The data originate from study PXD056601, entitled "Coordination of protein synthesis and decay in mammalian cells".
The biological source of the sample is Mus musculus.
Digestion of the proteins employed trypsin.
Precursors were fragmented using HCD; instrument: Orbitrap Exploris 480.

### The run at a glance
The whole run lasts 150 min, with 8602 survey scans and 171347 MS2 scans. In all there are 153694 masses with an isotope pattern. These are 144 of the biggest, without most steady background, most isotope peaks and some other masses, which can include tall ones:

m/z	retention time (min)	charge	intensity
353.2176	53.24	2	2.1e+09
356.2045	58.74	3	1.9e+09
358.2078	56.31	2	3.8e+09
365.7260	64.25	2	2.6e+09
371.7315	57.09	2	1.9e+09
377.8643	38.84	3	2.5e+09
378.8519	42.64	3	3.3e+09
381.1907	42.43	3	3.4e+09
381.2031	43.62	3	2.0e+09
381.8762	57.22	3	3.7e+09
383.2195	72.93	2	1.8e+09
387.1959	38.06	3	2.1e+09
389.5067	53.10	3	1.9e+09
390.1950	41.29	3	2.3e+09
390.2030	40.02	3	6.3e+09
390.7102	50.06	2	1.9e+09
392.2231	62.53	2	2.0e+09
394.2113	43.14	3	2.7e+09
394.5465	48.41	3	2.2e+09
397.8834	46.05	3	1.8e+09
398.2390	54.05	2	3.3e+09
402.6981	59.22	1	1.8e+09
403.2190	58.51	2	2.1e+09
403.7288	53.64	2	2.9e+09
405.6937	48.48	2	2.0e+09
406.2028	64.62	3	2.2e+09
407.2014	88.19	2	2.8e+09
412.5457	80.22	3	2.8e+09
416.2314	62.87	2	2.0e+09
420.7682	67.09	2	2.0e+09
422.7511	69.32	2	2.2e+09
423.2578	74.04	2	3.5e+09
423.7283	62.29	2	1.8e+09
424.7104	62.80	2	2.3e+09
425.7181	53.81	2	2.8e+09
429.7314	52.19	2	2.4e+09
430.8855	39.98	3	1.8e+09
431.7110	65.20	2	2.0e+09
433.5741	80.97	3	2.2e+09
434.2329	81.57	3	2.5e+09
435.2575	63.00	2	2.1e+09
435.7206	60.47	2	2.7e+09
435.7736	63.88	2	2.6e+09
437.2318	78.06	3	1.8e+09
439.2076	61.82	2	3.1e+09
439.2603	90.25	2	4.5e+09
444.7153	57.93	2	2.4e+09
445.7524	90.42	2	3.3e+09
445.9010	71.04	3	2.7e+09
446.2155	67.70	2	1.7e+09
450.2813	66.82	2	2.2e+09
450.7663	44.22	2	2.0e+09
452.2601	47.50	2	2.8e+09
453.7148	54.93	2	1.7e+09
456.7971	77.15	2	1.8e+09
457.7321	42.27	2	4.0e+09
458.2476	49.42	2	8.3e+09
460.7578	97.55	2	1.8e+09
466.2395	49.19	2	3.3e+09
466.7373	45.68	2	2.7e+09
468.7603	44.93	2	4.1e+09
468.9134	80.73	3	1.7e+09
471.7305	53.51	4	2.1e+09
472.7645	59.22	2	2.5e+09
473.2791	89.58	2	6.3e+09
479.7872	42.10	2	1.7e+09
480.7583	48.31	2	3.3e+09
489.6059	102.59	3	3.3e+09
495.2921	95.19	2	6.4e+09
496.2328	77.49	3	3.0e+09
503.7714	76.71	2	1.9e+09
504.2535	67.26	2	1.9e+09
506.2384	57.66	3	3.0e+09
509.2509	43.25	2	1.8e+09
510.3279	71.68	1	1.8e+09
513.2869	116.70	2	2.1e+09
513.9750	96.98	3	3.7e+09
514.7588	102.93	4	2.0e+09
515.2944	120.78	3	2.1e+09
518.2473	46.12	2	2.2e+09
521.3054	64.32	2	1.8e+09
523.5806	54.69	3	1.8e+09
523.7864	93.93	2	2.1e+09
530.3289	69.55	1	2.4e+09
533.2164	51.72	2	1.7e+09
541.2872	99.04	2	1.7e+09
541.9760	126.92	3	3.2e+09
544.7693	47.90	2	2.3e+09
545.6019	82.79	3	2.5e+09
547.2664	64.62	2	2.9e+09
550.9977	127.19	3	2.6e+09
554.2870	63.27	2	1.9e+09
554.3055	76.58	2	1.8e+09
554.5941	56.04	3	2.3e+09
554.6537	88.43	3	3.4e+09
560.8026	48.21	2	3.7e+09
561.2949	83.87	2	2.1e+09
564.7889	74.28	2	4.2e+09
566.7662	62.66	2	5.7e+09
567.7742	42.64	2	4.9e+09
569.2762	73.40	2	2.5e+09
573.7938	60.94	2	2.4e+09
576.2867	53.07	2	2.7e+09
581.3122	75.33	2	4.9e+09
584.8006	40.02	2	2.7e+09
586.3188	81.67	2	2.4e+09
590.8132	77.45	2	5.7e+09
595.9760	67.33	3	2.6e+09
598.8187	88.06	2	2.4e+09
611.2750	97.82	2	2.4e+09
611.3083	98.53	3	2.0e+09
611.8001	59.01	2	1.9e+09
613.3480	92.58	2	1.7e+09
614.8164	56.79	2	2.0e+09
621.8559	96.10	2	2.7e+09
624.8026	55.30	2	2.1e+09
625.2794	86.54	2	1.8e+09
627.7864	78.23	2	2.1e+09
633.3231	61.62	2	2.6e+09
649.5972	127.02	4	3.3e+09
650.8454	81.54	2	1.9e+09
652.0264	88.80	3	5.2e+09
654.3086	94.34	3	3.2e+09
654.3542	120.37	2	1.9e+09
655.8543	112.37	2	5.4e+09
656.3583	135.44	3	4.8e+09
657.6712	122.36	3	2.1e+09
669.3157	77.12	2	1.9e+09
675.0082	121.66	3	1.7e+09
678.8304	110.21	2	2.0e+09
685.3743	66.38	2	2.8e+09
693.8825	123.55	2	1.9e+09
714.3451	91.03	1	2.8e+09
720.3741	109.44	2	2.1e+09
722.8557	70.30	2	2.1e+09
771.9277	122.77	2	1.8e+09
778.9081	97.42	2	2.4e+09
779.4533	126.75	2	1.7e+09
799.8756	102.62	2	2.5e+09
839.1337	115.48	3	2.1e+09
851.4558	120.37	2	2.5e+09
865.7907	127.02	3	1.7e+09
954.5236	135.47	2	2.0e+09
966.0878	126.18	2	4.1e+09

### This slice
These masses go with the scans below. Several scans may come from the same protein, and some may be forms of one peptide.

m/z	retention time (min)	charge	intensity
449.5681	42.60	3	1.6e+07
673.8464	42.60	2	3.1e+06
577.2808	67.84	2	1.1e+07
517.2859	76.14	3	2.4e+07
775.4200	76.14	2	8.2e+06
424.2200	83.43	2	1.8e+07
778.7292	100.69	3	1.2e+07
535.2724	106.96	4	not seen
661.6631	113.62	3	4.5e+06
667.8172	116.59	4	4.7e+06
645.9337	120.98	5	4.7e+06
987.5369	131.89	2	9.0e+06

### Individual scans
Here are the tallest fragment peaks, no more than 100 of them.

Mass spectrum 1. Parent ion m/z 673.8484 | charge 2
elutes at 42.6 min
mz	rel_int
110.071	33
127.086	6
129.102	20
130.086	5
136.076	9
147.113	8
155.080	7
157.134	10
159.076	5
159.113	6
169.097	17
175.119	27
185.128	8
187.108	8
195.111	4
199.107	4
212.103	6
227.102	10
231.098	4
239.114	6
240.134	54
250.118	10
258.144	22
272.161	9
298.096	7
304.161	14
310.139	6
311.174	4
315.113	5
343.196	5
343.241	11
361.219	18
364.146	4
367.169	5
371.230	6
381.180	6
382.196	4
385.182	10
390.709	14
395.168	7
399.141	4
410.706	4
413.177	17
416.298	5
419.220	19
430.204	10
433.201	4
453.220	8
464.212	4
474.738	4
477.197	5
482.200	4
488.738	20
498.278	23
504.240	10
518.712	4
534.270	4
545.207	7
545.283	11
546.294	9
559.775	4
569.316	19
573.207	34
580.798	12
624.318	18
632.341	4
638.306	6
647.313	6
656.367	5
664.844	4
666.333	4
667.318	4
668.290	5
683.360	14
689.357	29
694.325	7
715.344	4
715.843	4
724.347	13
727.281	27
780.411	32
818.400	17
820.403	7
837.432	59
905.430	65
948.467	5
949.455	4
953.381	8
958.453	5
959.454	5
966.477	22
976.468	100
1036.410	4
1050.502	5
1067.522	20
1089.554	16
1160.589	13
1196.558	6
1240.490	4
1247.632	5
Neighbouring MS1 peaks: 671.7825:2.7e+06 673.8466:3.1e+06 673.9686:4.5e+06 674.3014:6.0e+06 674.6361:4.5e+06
Interpretation: VSAIASEGKAEER [confident]
Source protein: Negative elongation factor B (Nelfb, Q8C4Y3)
Ions assigned: {"157.134": "int. AI-CO", "159.076": "int. SA", "159.113": "a2+", "169.097": "b2-H2O+", "175.119": "y1+", "185.128": "int. AI", "187.108": "b2+", "240.134": "b3-H2O+", "258.144": "b3+", "272.161": "int. SAI", "304.161": "y2+", "343.196": "int. SAIA", "371.230": "b4+", "433.201": "y3+", "453.220": "y8++", "488.738": "y9++", "504.240": "y4+", "545.283": "y10++", "580.798": "y11++", "624.318": "y12++", "632.341": "y5+", "664.844": "parent-H2O++", "689.357": "y6+", "818.400": "y7+", "905.430": "y8+", "958.453": "y9-H2O+", "959.454": "y9-H2O+ isotope", "976.468": "y9+", "1089.554": "y10+", "1160.589": "y11+", "1247.632": "y12+"}
Likely interfering peptide: SSTHC(cam)PGPETEGPNAHSVR, 3+, precursor 673.97. Ions: y3+ 361.219, b4+ 413.177, y4+ 498.278, y5+ 569.316, b5+ 573.207, y6+ 683.360, b7+ 727.281, y7+ 780.411, y8+ 837.432, b9+ 953.381, y9+ 966.477, y10+ 1067.522, y11+ 1196.558, b12+ 1240.490

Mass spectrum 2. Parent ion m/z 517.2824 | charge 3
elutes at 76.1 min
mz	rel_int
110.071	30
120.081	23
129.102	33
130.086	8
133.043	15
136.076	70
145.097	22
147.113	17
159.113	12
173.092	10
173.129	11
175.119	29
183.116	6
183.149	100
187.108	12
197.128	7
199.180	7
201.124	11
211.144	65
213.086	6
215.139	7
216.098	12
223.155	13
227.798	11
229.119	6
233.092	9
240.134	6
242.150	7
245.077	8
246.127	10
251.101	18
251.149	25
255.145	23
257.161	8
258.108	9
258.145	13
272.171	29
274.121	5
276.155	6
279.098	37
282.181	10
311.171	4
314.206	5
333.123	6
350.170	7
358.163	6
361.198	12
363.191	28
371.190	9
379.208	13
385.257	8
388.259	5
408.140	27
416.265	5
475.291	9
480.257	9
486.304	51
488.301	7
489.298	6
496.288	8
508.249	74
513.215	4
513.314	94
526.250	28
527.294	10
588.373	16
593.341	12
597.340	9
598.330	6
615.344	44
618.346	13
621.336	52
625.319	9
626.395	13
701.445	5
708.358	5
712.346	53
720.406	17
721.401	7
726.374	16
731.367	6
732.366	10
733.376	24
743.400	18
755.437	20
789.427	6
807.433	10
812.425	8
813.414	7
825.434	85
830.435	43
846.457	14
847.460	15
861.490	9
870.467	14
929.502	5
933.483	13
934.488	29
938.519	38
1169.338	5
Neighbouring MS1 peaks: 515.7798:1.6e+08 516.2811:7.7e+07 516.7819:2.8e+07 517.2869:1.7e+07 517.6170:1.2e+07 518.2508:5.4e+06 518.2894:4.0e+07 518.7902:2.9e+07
Interpretation: HLQELVSQETLPR [confident]
Source protein: Negative elongation factor B (Nelfb, Q8C4Y3)
Ions assigned: {"110.071": "Imm-H", "175.119": "y1+", "223.155": "a2+", "251.149": "b2+", "255.145": "y2-NH3+", "272.171": "y2+", "311.171": "b5++", "361.198": "b3-H2O+", "371.190": "int. LQE", "379.208": "b3+", "385.257": "y3+", "480.257": "a4+", "486.304": "y4+", "508.249": "b4+", "593.341": "a5+", "597.340": "y5-H2O+", "615.344": "y5+", "621.336": "b5+", "720.406": "b6+", "726.374": "y6-NH3+", "743.400": "y6+", "789.427": "b7-H2O+", "807.433": "b7+", "812.425": "y7-H2O+", "813.414": "y7-NH3+", "830.435": "y7+", "929.502": "y8+"}
Likely interfering peptide: YDEIPAGLR, 2+, precursor 517.27. Ions: b2+ 279.098, b3+ 408.140, y5+ 513.314, y6+ 626.395, y7+ 755.437, y8+ 870.467

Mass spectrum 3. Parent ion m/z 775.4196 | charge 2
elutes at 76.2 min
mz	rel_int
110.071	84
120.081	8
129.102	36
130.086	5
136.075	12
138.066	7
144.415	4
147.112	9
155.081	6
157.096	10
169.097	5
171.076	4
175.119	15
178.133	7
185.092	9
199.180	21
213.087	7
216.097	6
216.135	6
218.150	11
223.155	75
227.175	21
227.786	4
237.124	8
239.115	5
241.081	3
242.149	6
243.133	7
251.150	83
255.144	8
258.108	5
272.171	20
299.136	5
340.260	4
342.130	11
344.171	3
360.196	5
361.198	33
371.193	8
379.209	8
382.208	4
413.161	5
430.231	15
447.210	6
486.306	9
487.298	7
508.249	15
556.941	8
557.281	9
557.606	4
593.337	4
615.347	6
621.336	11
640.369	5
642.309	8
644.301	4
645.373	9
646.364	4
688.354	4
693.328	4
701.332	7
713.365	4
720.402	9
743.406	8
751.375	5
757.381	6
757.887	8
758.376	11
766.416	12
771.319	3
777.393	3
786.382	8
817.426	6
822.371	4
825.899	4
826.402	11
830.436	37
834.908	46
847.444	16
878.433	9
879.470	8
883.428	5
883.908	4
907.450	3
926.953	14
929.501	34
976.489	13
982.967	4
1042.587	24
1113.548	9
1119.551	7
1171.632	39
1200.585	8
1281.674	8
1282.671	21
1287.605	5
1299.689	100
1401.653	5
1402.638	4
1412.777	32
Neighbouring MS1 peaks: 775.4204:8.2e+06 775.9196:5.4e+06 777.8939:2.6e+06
The same neutral mass as scan 2, in a different charge state and at about the same time. The peaks in common include scan 2's b6+, y1+, y2+, y4+, y5+, y6+, y7+ and y8+.
Interpretation: HLQELVSQETLPR [confident]
Source protein: Negative elongation factor B (Nelfb, Q8C4Y3)
Ions assigned: {"110.071": "Imm-H", "175.119": "y1+", "216.097": "int. SQ", "223.155": "a2+", "242.149": "int. LQ", "243.133": "int. EL", "251.150": "b2+", "255.144": "y2-NH3+", "258.108": "int. QE", "272.171": "y2+", "361.198": "b3-H2O+", "371.193": "int. LQE", "379.209": "b3+", "486.306": "y4+", "508.249": "b4+", "593.337": "a5+", "615.347": "y5+", "621.336": "b5+", "720.402": "b6+", "743.406": "y6+", "766.416": "parent-H2O++", "830.436": "y7+", "929.501": "y8+", "1042.587": "y9+", "1171.632": "y10+", "1281.674": "y11-H2O+", "1282.671": "y11-NH3+", "1299.689": "y11+", "1412.777": "y12+"}

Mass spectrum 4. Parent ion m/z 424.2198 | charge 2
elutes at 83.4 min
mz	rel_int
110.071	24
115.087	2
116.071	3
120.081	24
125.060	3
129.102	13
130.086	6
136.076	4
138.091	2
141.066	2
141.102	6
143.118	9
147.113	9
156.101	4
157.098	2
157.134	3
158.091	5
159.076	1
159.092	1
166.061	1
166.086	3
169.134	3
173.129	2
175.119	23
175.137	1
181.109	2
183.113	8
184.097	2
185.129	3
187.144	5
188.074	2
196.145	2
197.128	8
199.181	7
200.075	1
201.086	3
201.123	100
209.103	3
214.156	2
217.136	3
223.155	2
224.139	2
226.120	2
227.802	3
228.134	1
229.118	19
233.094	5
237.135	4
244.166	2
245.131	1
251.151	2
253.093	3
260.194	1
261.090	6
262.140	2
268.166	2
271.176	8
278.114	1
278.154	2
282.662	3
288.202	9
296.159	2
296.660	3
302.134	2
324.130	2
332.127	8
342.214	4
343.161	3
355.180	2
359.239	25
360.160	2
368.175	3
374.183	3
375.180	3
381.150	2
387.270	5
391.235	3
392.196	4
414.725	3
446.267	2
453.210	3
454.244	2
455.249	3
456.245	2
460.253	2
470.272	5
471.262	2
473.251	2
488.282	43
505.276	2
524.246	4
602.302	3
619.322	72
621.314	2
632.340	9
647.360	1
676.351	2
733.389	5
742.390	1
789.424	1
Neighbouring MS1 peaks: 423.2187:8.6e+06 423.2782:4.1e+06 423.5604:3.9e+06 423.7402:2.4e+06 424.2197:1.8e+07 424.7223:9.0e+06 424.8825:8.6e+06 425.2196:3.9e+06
Interpretation: DLMEAIR [confident]
Source protein: Migration and invasion enhancer 1 (Mien1, Q9CQ86)
Ions assigned: {"157.134": "int. AI-CO", "158.091": "y1-NH3+", "175.119": "y1+", "185.129": "int. AI", "201.086": "int. EA", "201.123": "a2+", "217.136": "int. LM-CO", "229.118": "b2+", "233.094": "int. ME-CO", "245.131": "int. LM", "261.090": "int. ME", "271.176": "y2-NH3+", "288.202": "y2+", "332.127": "int. MEA", "342.214": "y3-NH3+", "359.239": "y3+", "360.160": "b3+", "470.272": "y4-H2O+", "488.282": "y4+", "619.322": "y5+"}

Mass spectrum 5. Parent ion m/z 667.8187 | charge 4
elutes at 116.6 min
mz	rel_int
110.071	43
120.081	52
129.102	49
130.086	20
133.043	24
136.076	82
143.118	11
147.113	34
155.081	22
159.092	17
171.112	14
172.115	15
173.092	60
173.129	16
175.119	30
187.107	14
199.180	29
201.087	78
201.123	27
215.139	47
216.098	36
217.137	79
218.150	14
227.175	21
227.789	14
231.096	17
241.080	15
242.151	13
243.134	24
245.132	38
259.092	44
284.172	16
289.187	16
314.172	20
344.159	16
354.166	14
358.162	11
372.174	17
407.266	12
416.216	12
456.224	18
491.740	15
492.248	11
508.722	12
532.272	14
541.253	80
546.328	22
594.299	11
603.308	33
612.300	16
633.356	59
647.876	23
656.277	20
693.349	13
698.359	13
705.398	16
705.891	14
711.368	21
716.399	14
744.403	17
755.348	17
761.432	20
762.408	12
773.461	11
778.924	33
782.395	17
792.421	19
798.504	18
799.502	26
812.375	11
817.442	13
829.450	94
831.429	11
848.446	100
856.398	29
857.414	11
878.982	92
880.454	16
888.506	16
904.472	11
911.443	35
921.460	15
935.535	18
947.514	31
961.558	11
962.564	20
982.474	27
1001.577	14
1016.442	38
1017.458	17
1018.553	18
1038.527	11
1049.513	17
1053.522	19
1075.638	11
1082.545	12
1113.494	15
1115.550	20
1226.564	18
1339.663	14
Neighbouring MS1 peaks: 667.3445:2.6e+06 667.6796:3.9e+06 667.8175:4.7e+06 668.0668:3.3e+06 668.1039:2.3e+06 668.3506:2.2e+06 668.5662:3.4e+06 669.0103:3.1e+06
Interpretation: AELLMSLHDLDVSDIC(cam)TVDPC(cam)HK [fairly confident]
Source protein: Negative elongation factor B (Nelfb, Q8C4Y3)
Ions assigned: {"110.071": "Imm-H", "129.102": "y1-H2O+", "130.086": "y1-NH3+", "133.043": "Imm-C(cam)", "147.113": "y1+", "173.092": "a2+", "201.087": "b2+", "284.172": "y2+", "314.172": "b3+", "508.722": "y8++", "541.253": "y4+", "656.277": "y5+", "755.348": "y6+", "856.398": "y7+", "1016.442": "y8+"}

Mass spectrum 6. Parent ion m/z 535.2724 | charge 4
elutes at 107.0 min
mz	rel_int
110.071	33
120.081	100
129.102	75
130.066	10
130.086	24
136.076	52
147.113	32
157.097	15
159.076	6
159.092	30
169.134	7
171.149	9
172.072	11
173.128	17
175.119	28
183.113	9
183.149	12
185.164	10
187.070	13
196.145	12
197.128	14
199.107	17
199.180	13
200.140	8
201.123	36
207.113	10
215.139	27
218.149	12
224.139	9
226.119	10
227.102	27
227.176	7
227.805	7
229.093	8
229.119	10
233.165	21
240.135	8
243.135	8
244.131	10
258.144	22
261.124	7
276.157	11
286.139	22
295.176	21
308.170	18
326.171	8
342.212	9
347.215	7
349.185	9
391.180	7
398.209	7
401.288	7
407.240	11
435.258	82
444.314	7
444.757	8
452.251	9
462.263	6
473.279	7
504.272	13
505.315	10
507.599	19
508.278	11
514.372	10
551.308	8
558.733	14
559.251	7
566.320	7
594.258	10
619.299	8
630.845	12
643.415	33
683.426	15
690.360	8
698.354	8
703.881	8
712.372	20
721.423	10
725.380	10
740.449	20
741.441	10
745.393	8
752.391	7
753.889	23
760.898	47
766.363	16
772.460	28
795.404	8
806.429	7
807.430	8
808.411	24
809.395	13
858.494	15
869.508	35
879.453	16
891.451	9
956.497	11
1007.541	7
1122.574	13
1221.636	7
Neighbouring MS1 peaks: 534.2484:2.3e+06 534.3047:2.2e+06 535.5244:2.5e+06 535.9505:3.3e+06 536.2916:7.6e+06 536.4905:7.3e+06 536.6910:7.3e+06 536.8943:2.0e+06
Interpretation: LENGGFPYEKDLMEAIRR [fairly confident]
Source protein: Migration and invasion enhancer 1 (Mien1, Q9CQ86)
Ions assigned: {"120.081": "Imm-F", "136.076": "Imm-Y", "175.119": "y1+", "215.139": "a2+", "229.093": "int. NGG", "243.135": "b2+", "444.757": "y7++", "507.599": "y12+++", "566.320": "y9++", "630.845": "y10++", "712.372": "y11++", "752.391": "y12-NH3++", "760.898": "y12++", "891.451": "y15++"}
Likely interfering peptide: VGEVVDKLFDLDEK, 3+, precursor 535.95. Ions: y1+ 147.113, b2+ 157.097, y2+ 276.157, b3+ 286.139, y3+ 391.180, y6+ 766.363, y8+ 1007.541, y9+ 1122.574, y10+ 1221.636

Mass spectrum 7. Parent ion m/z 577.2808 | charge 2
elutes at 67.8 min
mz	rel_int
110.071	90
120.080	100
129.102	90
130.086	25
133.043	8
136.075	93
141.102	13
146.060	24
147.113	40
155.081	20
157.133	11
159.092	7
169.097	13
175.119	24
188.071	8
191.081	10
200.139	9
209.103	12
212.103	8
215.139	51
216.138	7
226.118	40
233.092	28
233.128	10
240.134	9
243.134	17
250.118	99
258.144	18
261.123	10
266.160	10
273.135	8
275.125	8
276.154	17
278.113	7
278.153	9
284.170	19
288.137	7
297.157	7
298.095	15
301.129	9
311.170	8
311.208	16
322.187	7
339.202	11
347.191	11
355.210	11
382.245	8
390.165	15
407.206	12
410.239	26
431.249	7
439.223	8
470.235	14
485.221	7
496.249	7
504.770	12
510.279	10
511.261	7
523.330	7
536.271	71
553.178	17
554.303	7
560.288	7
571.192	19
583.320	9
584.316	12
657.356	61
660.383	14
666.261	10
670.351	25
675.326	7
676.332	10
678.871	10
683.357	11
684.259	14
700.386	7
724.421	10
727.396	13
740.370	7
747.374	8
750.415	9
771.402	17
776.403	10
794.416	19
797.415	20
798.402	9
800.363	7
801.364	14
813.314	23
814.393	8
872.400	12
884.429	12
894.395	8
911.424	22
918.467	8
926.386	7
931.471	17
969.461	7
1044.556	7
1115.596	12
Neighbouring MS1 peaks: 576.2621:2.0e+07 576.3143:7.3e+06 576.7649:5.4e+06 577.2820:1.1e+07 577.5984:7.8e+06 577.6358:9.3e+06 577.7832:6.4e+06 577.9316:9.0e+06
Interpretation: LENGGFPYEK [confident]
Source protein: Migration and invasion enhancer 1 (Mien1, Q9CQ86)
Ions assigned: {"120.080": "Imm-F", "129.102": "y1-H2O+", "130.086": "y1-NH3+", "136.075": "Imm-Y", "147.113": "y1+", "215.139": "a2+", "243.134": "b2+", "258.144": "y2-H2O+", "276.154": "y2+", "390.165": "int. PYE", "536.271": "y4+", "894.395": "y8-NH3+", "911.424": "y8+"}

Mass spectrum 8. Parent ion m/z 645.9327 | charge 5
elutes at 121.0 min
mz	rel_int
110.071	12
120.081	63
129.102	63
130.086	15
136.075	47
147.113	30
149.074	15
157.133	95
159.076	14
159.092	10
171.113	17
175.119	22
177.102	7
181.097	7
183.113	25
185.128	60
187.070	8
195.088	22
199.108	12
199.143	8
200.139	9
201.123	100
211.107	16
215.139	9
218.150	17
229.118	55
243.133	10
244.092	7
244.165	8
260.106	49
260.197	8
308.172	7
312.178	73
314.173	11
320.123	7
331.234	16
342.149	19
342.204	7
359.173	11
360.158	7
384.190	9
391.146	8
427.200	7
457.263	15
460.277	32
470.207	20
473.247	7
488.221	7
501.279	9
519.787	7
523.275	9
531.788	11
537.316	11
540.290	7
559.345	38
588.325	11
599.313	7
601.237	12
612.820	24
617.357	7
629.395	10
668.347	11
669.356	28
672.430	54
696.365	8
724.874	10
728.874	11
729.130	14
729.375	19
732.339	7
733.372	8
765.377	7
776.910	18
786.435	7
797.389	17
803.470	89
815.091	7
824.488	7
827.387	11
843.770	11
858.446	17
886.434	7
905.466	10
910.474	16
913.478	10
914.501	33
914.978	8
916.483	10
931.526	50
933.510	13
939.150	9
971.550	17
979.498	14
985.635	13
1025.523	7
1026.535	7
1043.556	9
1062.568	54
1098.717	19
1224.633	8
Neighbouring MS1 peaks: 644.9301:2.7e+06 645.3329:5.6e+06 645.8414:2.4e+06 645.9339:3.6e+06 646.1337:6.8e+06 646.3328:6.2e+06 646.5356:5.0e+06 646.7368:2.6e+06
Interpretation: ALEPTGQSGEAVKELYSQLGEKLEQLDHR [confident]
Source protein: Negative elongation factor B (Nelfb, Q8C4Y3)
Ions assigned: {"110.071": "Imm-H", "136.075": "Imm-Y", "157.133": "a2+", "175.119": "y1+", "185.128": "b2+", "312.178": "y2+", "314.173": "b3+", "384.190": "int. PTGQ", "427.200": "y3+", "519.787": "y8++", "540.290": "y4+", "612.820": "y10++", "668.347": "y5+", "669.356": "y11++", "724.874": "y12-NH3++", "776.910": "y13++", "797.389": "y6+", "843.770": "y22+++", "858.446": "y14++", "905.466": "y24+++", "910.474": "y7+", "914.978": "y15++", "939.150": "y25+++", "979.498": "y16++", "1043.556": "y17++", "1224.633": "y10+"}
Likely interfering peptide: EVMQMLVELAK, 2+, precursor 645.84. Ions: y1+ 147.113, y2+ 218.150, b2+ 229.118, y3+ 331.234, b3+ 360.158, y4+ 460.277, b4+ 488.221, y5+ 559.345, y6+ 672.430, b6+ 732.339, y7+ 803.470, y8+ 931.526, y9+ 1062.568

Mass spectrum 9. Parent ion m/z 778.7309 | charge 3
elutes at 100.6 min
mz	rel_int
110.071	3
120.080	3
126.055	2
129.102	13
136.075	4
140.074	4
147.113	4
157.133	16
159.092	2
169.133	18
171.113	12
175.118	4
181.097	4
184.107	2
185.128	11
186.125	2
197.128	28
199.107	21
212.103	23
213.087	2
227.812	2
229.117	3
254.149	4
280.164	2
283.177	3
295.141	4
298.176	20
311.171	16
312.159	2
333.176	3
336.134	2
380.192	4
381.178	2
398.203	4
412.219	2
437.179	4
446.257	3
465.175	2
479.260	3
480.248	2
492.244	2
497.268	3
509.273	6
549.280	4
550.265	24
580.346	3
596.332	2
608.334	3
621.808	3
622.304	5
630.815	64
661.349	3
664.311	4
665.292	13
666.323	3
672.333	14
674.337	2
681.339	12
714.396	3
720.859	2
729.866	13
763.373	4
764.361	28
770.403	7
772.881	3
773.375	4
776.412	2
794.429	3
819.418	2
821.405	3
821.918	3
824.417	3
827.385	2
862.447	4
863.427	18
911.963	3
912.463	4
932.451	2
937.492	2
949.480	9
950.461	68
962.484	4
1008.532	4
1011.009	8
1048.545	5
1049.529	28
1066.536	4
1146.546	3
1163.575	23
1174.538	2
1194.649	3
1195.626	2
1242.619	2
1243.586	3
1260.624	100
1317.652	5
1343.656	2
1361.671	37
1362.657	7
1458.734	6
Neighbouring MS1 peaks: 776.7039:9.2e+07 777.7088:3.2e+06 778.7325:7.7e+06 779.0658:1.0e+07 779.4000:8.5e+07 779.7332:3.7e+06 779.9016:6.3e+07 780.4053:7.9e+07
Interpretation: ALEPTGQSGEAVKELYSQLGEK [fairly confident]
Source protein: Negative elongation factor B (Nelfb, Q8C4Y3)
Ions assigned: {"129.102": "y1-H2O+", "136.075": "Imm-Y", "147.113": "y1+", "157.133": "a2+", "185.128": "b2+", "333.176": "y3+", "446.257": "y4+", "661.349": "y6+", "819.418": "y15++", "824.417": "y7+", "911.963": "y17++", "912.463": "y17++ isotope", "937.492": "y8+", "962.484": "y18++", "1011.009": "y19++", "1048.545": "y9-H2O+", "1049.529": "y9-NH3+", "1066.536": "y9+", "1194.649": "y10+"}

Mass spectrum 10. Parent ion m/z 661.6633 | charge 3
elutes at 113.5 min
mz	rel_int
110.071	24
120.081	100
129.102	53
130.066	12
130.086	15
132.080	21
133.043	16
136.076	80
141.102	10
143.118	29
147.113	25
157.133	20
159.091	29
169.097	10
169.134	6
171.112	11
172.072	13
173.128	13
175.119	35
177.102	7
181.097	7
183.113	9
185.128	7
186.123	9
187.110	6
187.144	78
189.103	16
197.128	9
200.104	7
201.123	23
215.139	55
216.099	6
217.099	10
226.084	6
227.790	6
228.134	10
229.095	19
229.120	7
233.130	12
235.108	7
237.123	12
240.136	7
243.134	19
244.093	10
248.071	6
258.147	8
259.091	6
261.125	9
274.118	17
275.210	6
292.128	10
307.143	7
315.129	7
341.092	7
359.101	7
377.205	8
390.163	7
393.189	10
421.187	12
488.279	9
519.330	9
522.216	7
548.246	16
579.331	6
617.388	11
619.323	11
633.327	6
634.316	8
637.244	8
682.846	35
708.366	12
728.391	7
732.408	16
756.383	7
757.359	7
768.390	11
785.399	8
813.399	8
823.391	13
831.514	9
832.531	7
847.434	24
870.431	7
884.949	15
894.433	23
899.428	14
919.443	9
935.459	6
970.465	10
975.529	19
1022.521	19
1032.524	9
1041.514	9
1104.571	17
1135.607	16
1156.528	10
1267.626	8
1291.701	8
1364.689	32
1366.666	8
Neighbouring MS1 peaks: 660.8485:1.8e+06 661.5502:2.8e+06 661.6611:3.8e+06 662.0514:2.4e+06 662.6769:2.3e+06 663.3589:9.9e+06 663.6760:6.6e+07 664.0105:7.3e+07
Interpretation: LENGGFPYEKDLMEAIR at M+1 [confident]
Source protein: Migration and invasion enhancer 1 (Mien1, Q9CQ86)
Ions assigned: {"120.081": "Imm-F", "136.076": "Imm-Y", "175.119": "y1+", "215.139": "a2+", "229.095": "int. NGG", "243.134": "b2+", "390.163": "int. PYE", "488.279": "y4+", "619.323": "y5+", "634.316": "y10++", "682.846": "y11++", "732.408": "y6+", "756.383": "y12++", "813.399": "y14++", "847.434": "y7+", "870.431": "y15++", "975.529": "y8+", "1104.571": "y9+", "1267.626": "y10+", "1364.689": "y11+"}

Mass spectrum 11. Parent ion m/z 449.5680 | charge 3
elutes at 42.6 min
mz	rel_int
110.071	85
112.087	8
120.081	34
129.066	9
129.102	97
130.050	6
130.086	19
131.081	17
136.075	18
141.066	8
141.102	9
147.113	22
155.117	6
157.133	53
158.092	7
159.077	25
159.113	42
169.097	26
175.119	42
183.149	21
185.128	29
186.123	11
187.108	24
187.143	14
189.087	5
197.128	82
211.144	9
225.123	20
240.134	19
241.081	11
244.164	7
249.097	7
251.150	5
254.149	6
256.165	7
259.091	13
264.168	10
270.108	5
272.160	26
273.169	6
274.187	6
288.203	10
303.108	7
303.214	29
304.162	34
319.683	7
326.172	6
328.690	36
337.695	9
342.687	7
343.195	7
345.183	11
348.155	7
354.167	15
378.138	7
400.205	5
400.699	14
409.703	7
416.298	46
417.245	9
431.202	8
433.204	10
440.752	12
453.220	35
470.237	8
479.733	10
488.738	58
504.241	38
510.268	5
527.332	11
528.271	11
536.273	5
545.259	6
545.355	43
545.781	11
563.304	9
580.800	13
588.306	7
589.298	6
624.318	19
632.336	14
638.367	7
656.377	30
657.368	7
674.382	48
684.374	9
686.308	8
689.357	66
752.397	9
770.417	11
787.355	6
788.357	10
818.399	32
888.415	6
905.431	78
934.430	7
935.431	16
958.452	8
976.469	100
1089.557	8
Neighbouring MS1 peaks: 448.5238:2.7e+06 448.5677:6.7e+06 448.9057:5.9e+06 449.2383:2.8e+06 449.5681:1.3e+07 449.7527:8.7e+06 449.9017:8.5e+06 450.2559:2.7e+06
The same neutral mass as scan 1, at another charge and at about the same time. The peaks in common include that scan's y7+, y8+, y8++, y9+, y9++, y10+, y11++ and y12++.
Interpretation: VSAIASEGKAEER [confident]
Source protein: Negative elongation factor B (Nelfb, Q8C4Y3)
Ions assigned: {"112.087": "Imm-R-NH3", "158.092": "y1-NH3+", "159.113": "a2+", "169.097": "b2-H2O+", "175.119": "y1+", "187.108": "b2+", "240.134": "b3-H2O+", "254.149": "int. SAI-H2O", "256.165": "int. AIA", "272.160": "int. SAI", "304.162": "y2+", "343.195": "int. SAIA", "345.183": "y6++", "400.699": "y7-H2O++", "409.703": "y7++", "433.204": "y3+", "453.220": "y8++", "479.733": "y9-H2O++", "488.738": "y9++", "504.241": "y4+", "536.273": "y10-H2O++", "580.800": "y11++", "624.318": "y12++", "632.336": "y5+", "689.357": "y6+", "818.399": "y7+", "905.431": "y8+", "958.452": "y9-H2O+", "976.469": "y9+", "1089.557": "y10+"}

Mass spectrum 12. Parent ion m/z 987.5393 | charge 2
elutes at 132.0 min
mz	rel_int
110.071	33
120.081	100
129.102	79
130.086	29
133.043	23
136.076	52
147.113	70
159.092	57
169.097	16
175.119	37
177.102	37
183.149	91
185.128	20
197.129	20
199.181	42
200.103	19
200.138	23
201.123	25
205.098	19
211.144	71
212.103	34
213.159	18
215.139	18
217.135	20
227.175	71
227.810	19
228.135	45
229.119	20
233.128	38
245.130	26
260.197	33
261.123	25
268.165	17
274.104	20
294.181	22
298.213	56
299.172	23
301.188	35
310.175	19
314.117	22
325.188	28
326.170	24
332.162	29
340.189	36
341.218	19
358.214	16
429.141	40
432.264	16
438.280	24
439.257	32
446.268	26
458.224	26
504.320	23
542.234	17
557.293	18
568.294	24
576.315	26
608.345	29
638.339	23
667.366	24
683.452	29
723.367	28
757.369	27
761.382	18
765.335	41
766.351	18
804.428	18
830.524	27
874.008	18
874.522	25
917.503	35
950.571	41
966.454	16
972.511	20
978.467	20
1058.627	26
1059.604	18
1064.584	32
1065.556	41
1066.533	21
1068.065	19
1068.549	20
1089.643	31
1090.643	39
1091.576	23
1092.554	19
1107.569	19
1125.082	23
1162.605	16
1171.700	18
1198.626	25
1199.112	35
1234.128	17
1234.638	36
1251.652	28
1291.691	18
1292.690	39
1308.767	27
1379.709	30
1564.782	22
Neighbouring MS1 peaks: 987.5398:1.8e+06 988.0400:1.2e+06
Interpretation: LLALGQGAWDLIDSQVFK [fairly confident]
Source protein: Negative elongation factor B (Nelfb, Q8C4Y3)
Ions assigned: {"120.081": "Imm-F", "129.102": "y1-H2O+", "130.086": "y1-NH3+", "147.113": "y1+", "159.092": "Imm-W", "199.181": "a2+", "227.175": "b2+", "294.181": "y2+", "298.213": "b3+", "608.345": "y5+", "723.367": "y6+"}

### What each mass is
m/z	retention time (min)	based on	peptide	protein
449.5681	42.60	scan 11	VSAIASEGKAEER	Nelfb
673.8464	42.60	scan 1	VSAIASEGKAEER	Nelfb
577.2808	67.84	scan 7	LENGGFPYEK	Mien1
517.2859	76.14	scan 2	HLQELVSQETLPR	Nelfb
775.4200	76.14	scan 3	HLQELVSQETLPR	Nelfb
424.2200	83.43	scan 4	DLMEAIR	Mien1
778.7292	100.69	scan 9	ALEPTGQSGEAVKELYSQLGEK	Nelfb
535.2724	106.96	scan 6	LENGGFPYEKDLMEAIRR	Mien1
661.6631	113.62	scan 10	LENGGFPYEKDLMEAIR at M+1	Mien1
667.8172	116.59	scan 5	AELLMSLHDLDVSDIC(cam)TVDPC(cam)HK	Nelfb
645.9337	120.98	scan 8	ALEPTGQSGEAVKELYSQLGEKLEQLDHR	Nelfb
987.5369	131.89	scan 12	LLALGQGAWDLIDSQVFK	Nelfb

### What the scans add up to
- Scans 1, 2, 3, 5, 8, 9, 11 and 12: 6 peptides of Negative elongation factor B (Nelfb, Q8C4Y3). These scans cover residues 77-89, 239-261, 321-333, 344-361 and 526-554 of its 580 residues.
- Scans 4, 6, 7 and 10: 4 peptides of Migration and invasion enhancer 1 (Mien1, Q9CQ86). These scans cover residues 78-95 of its 115 residues.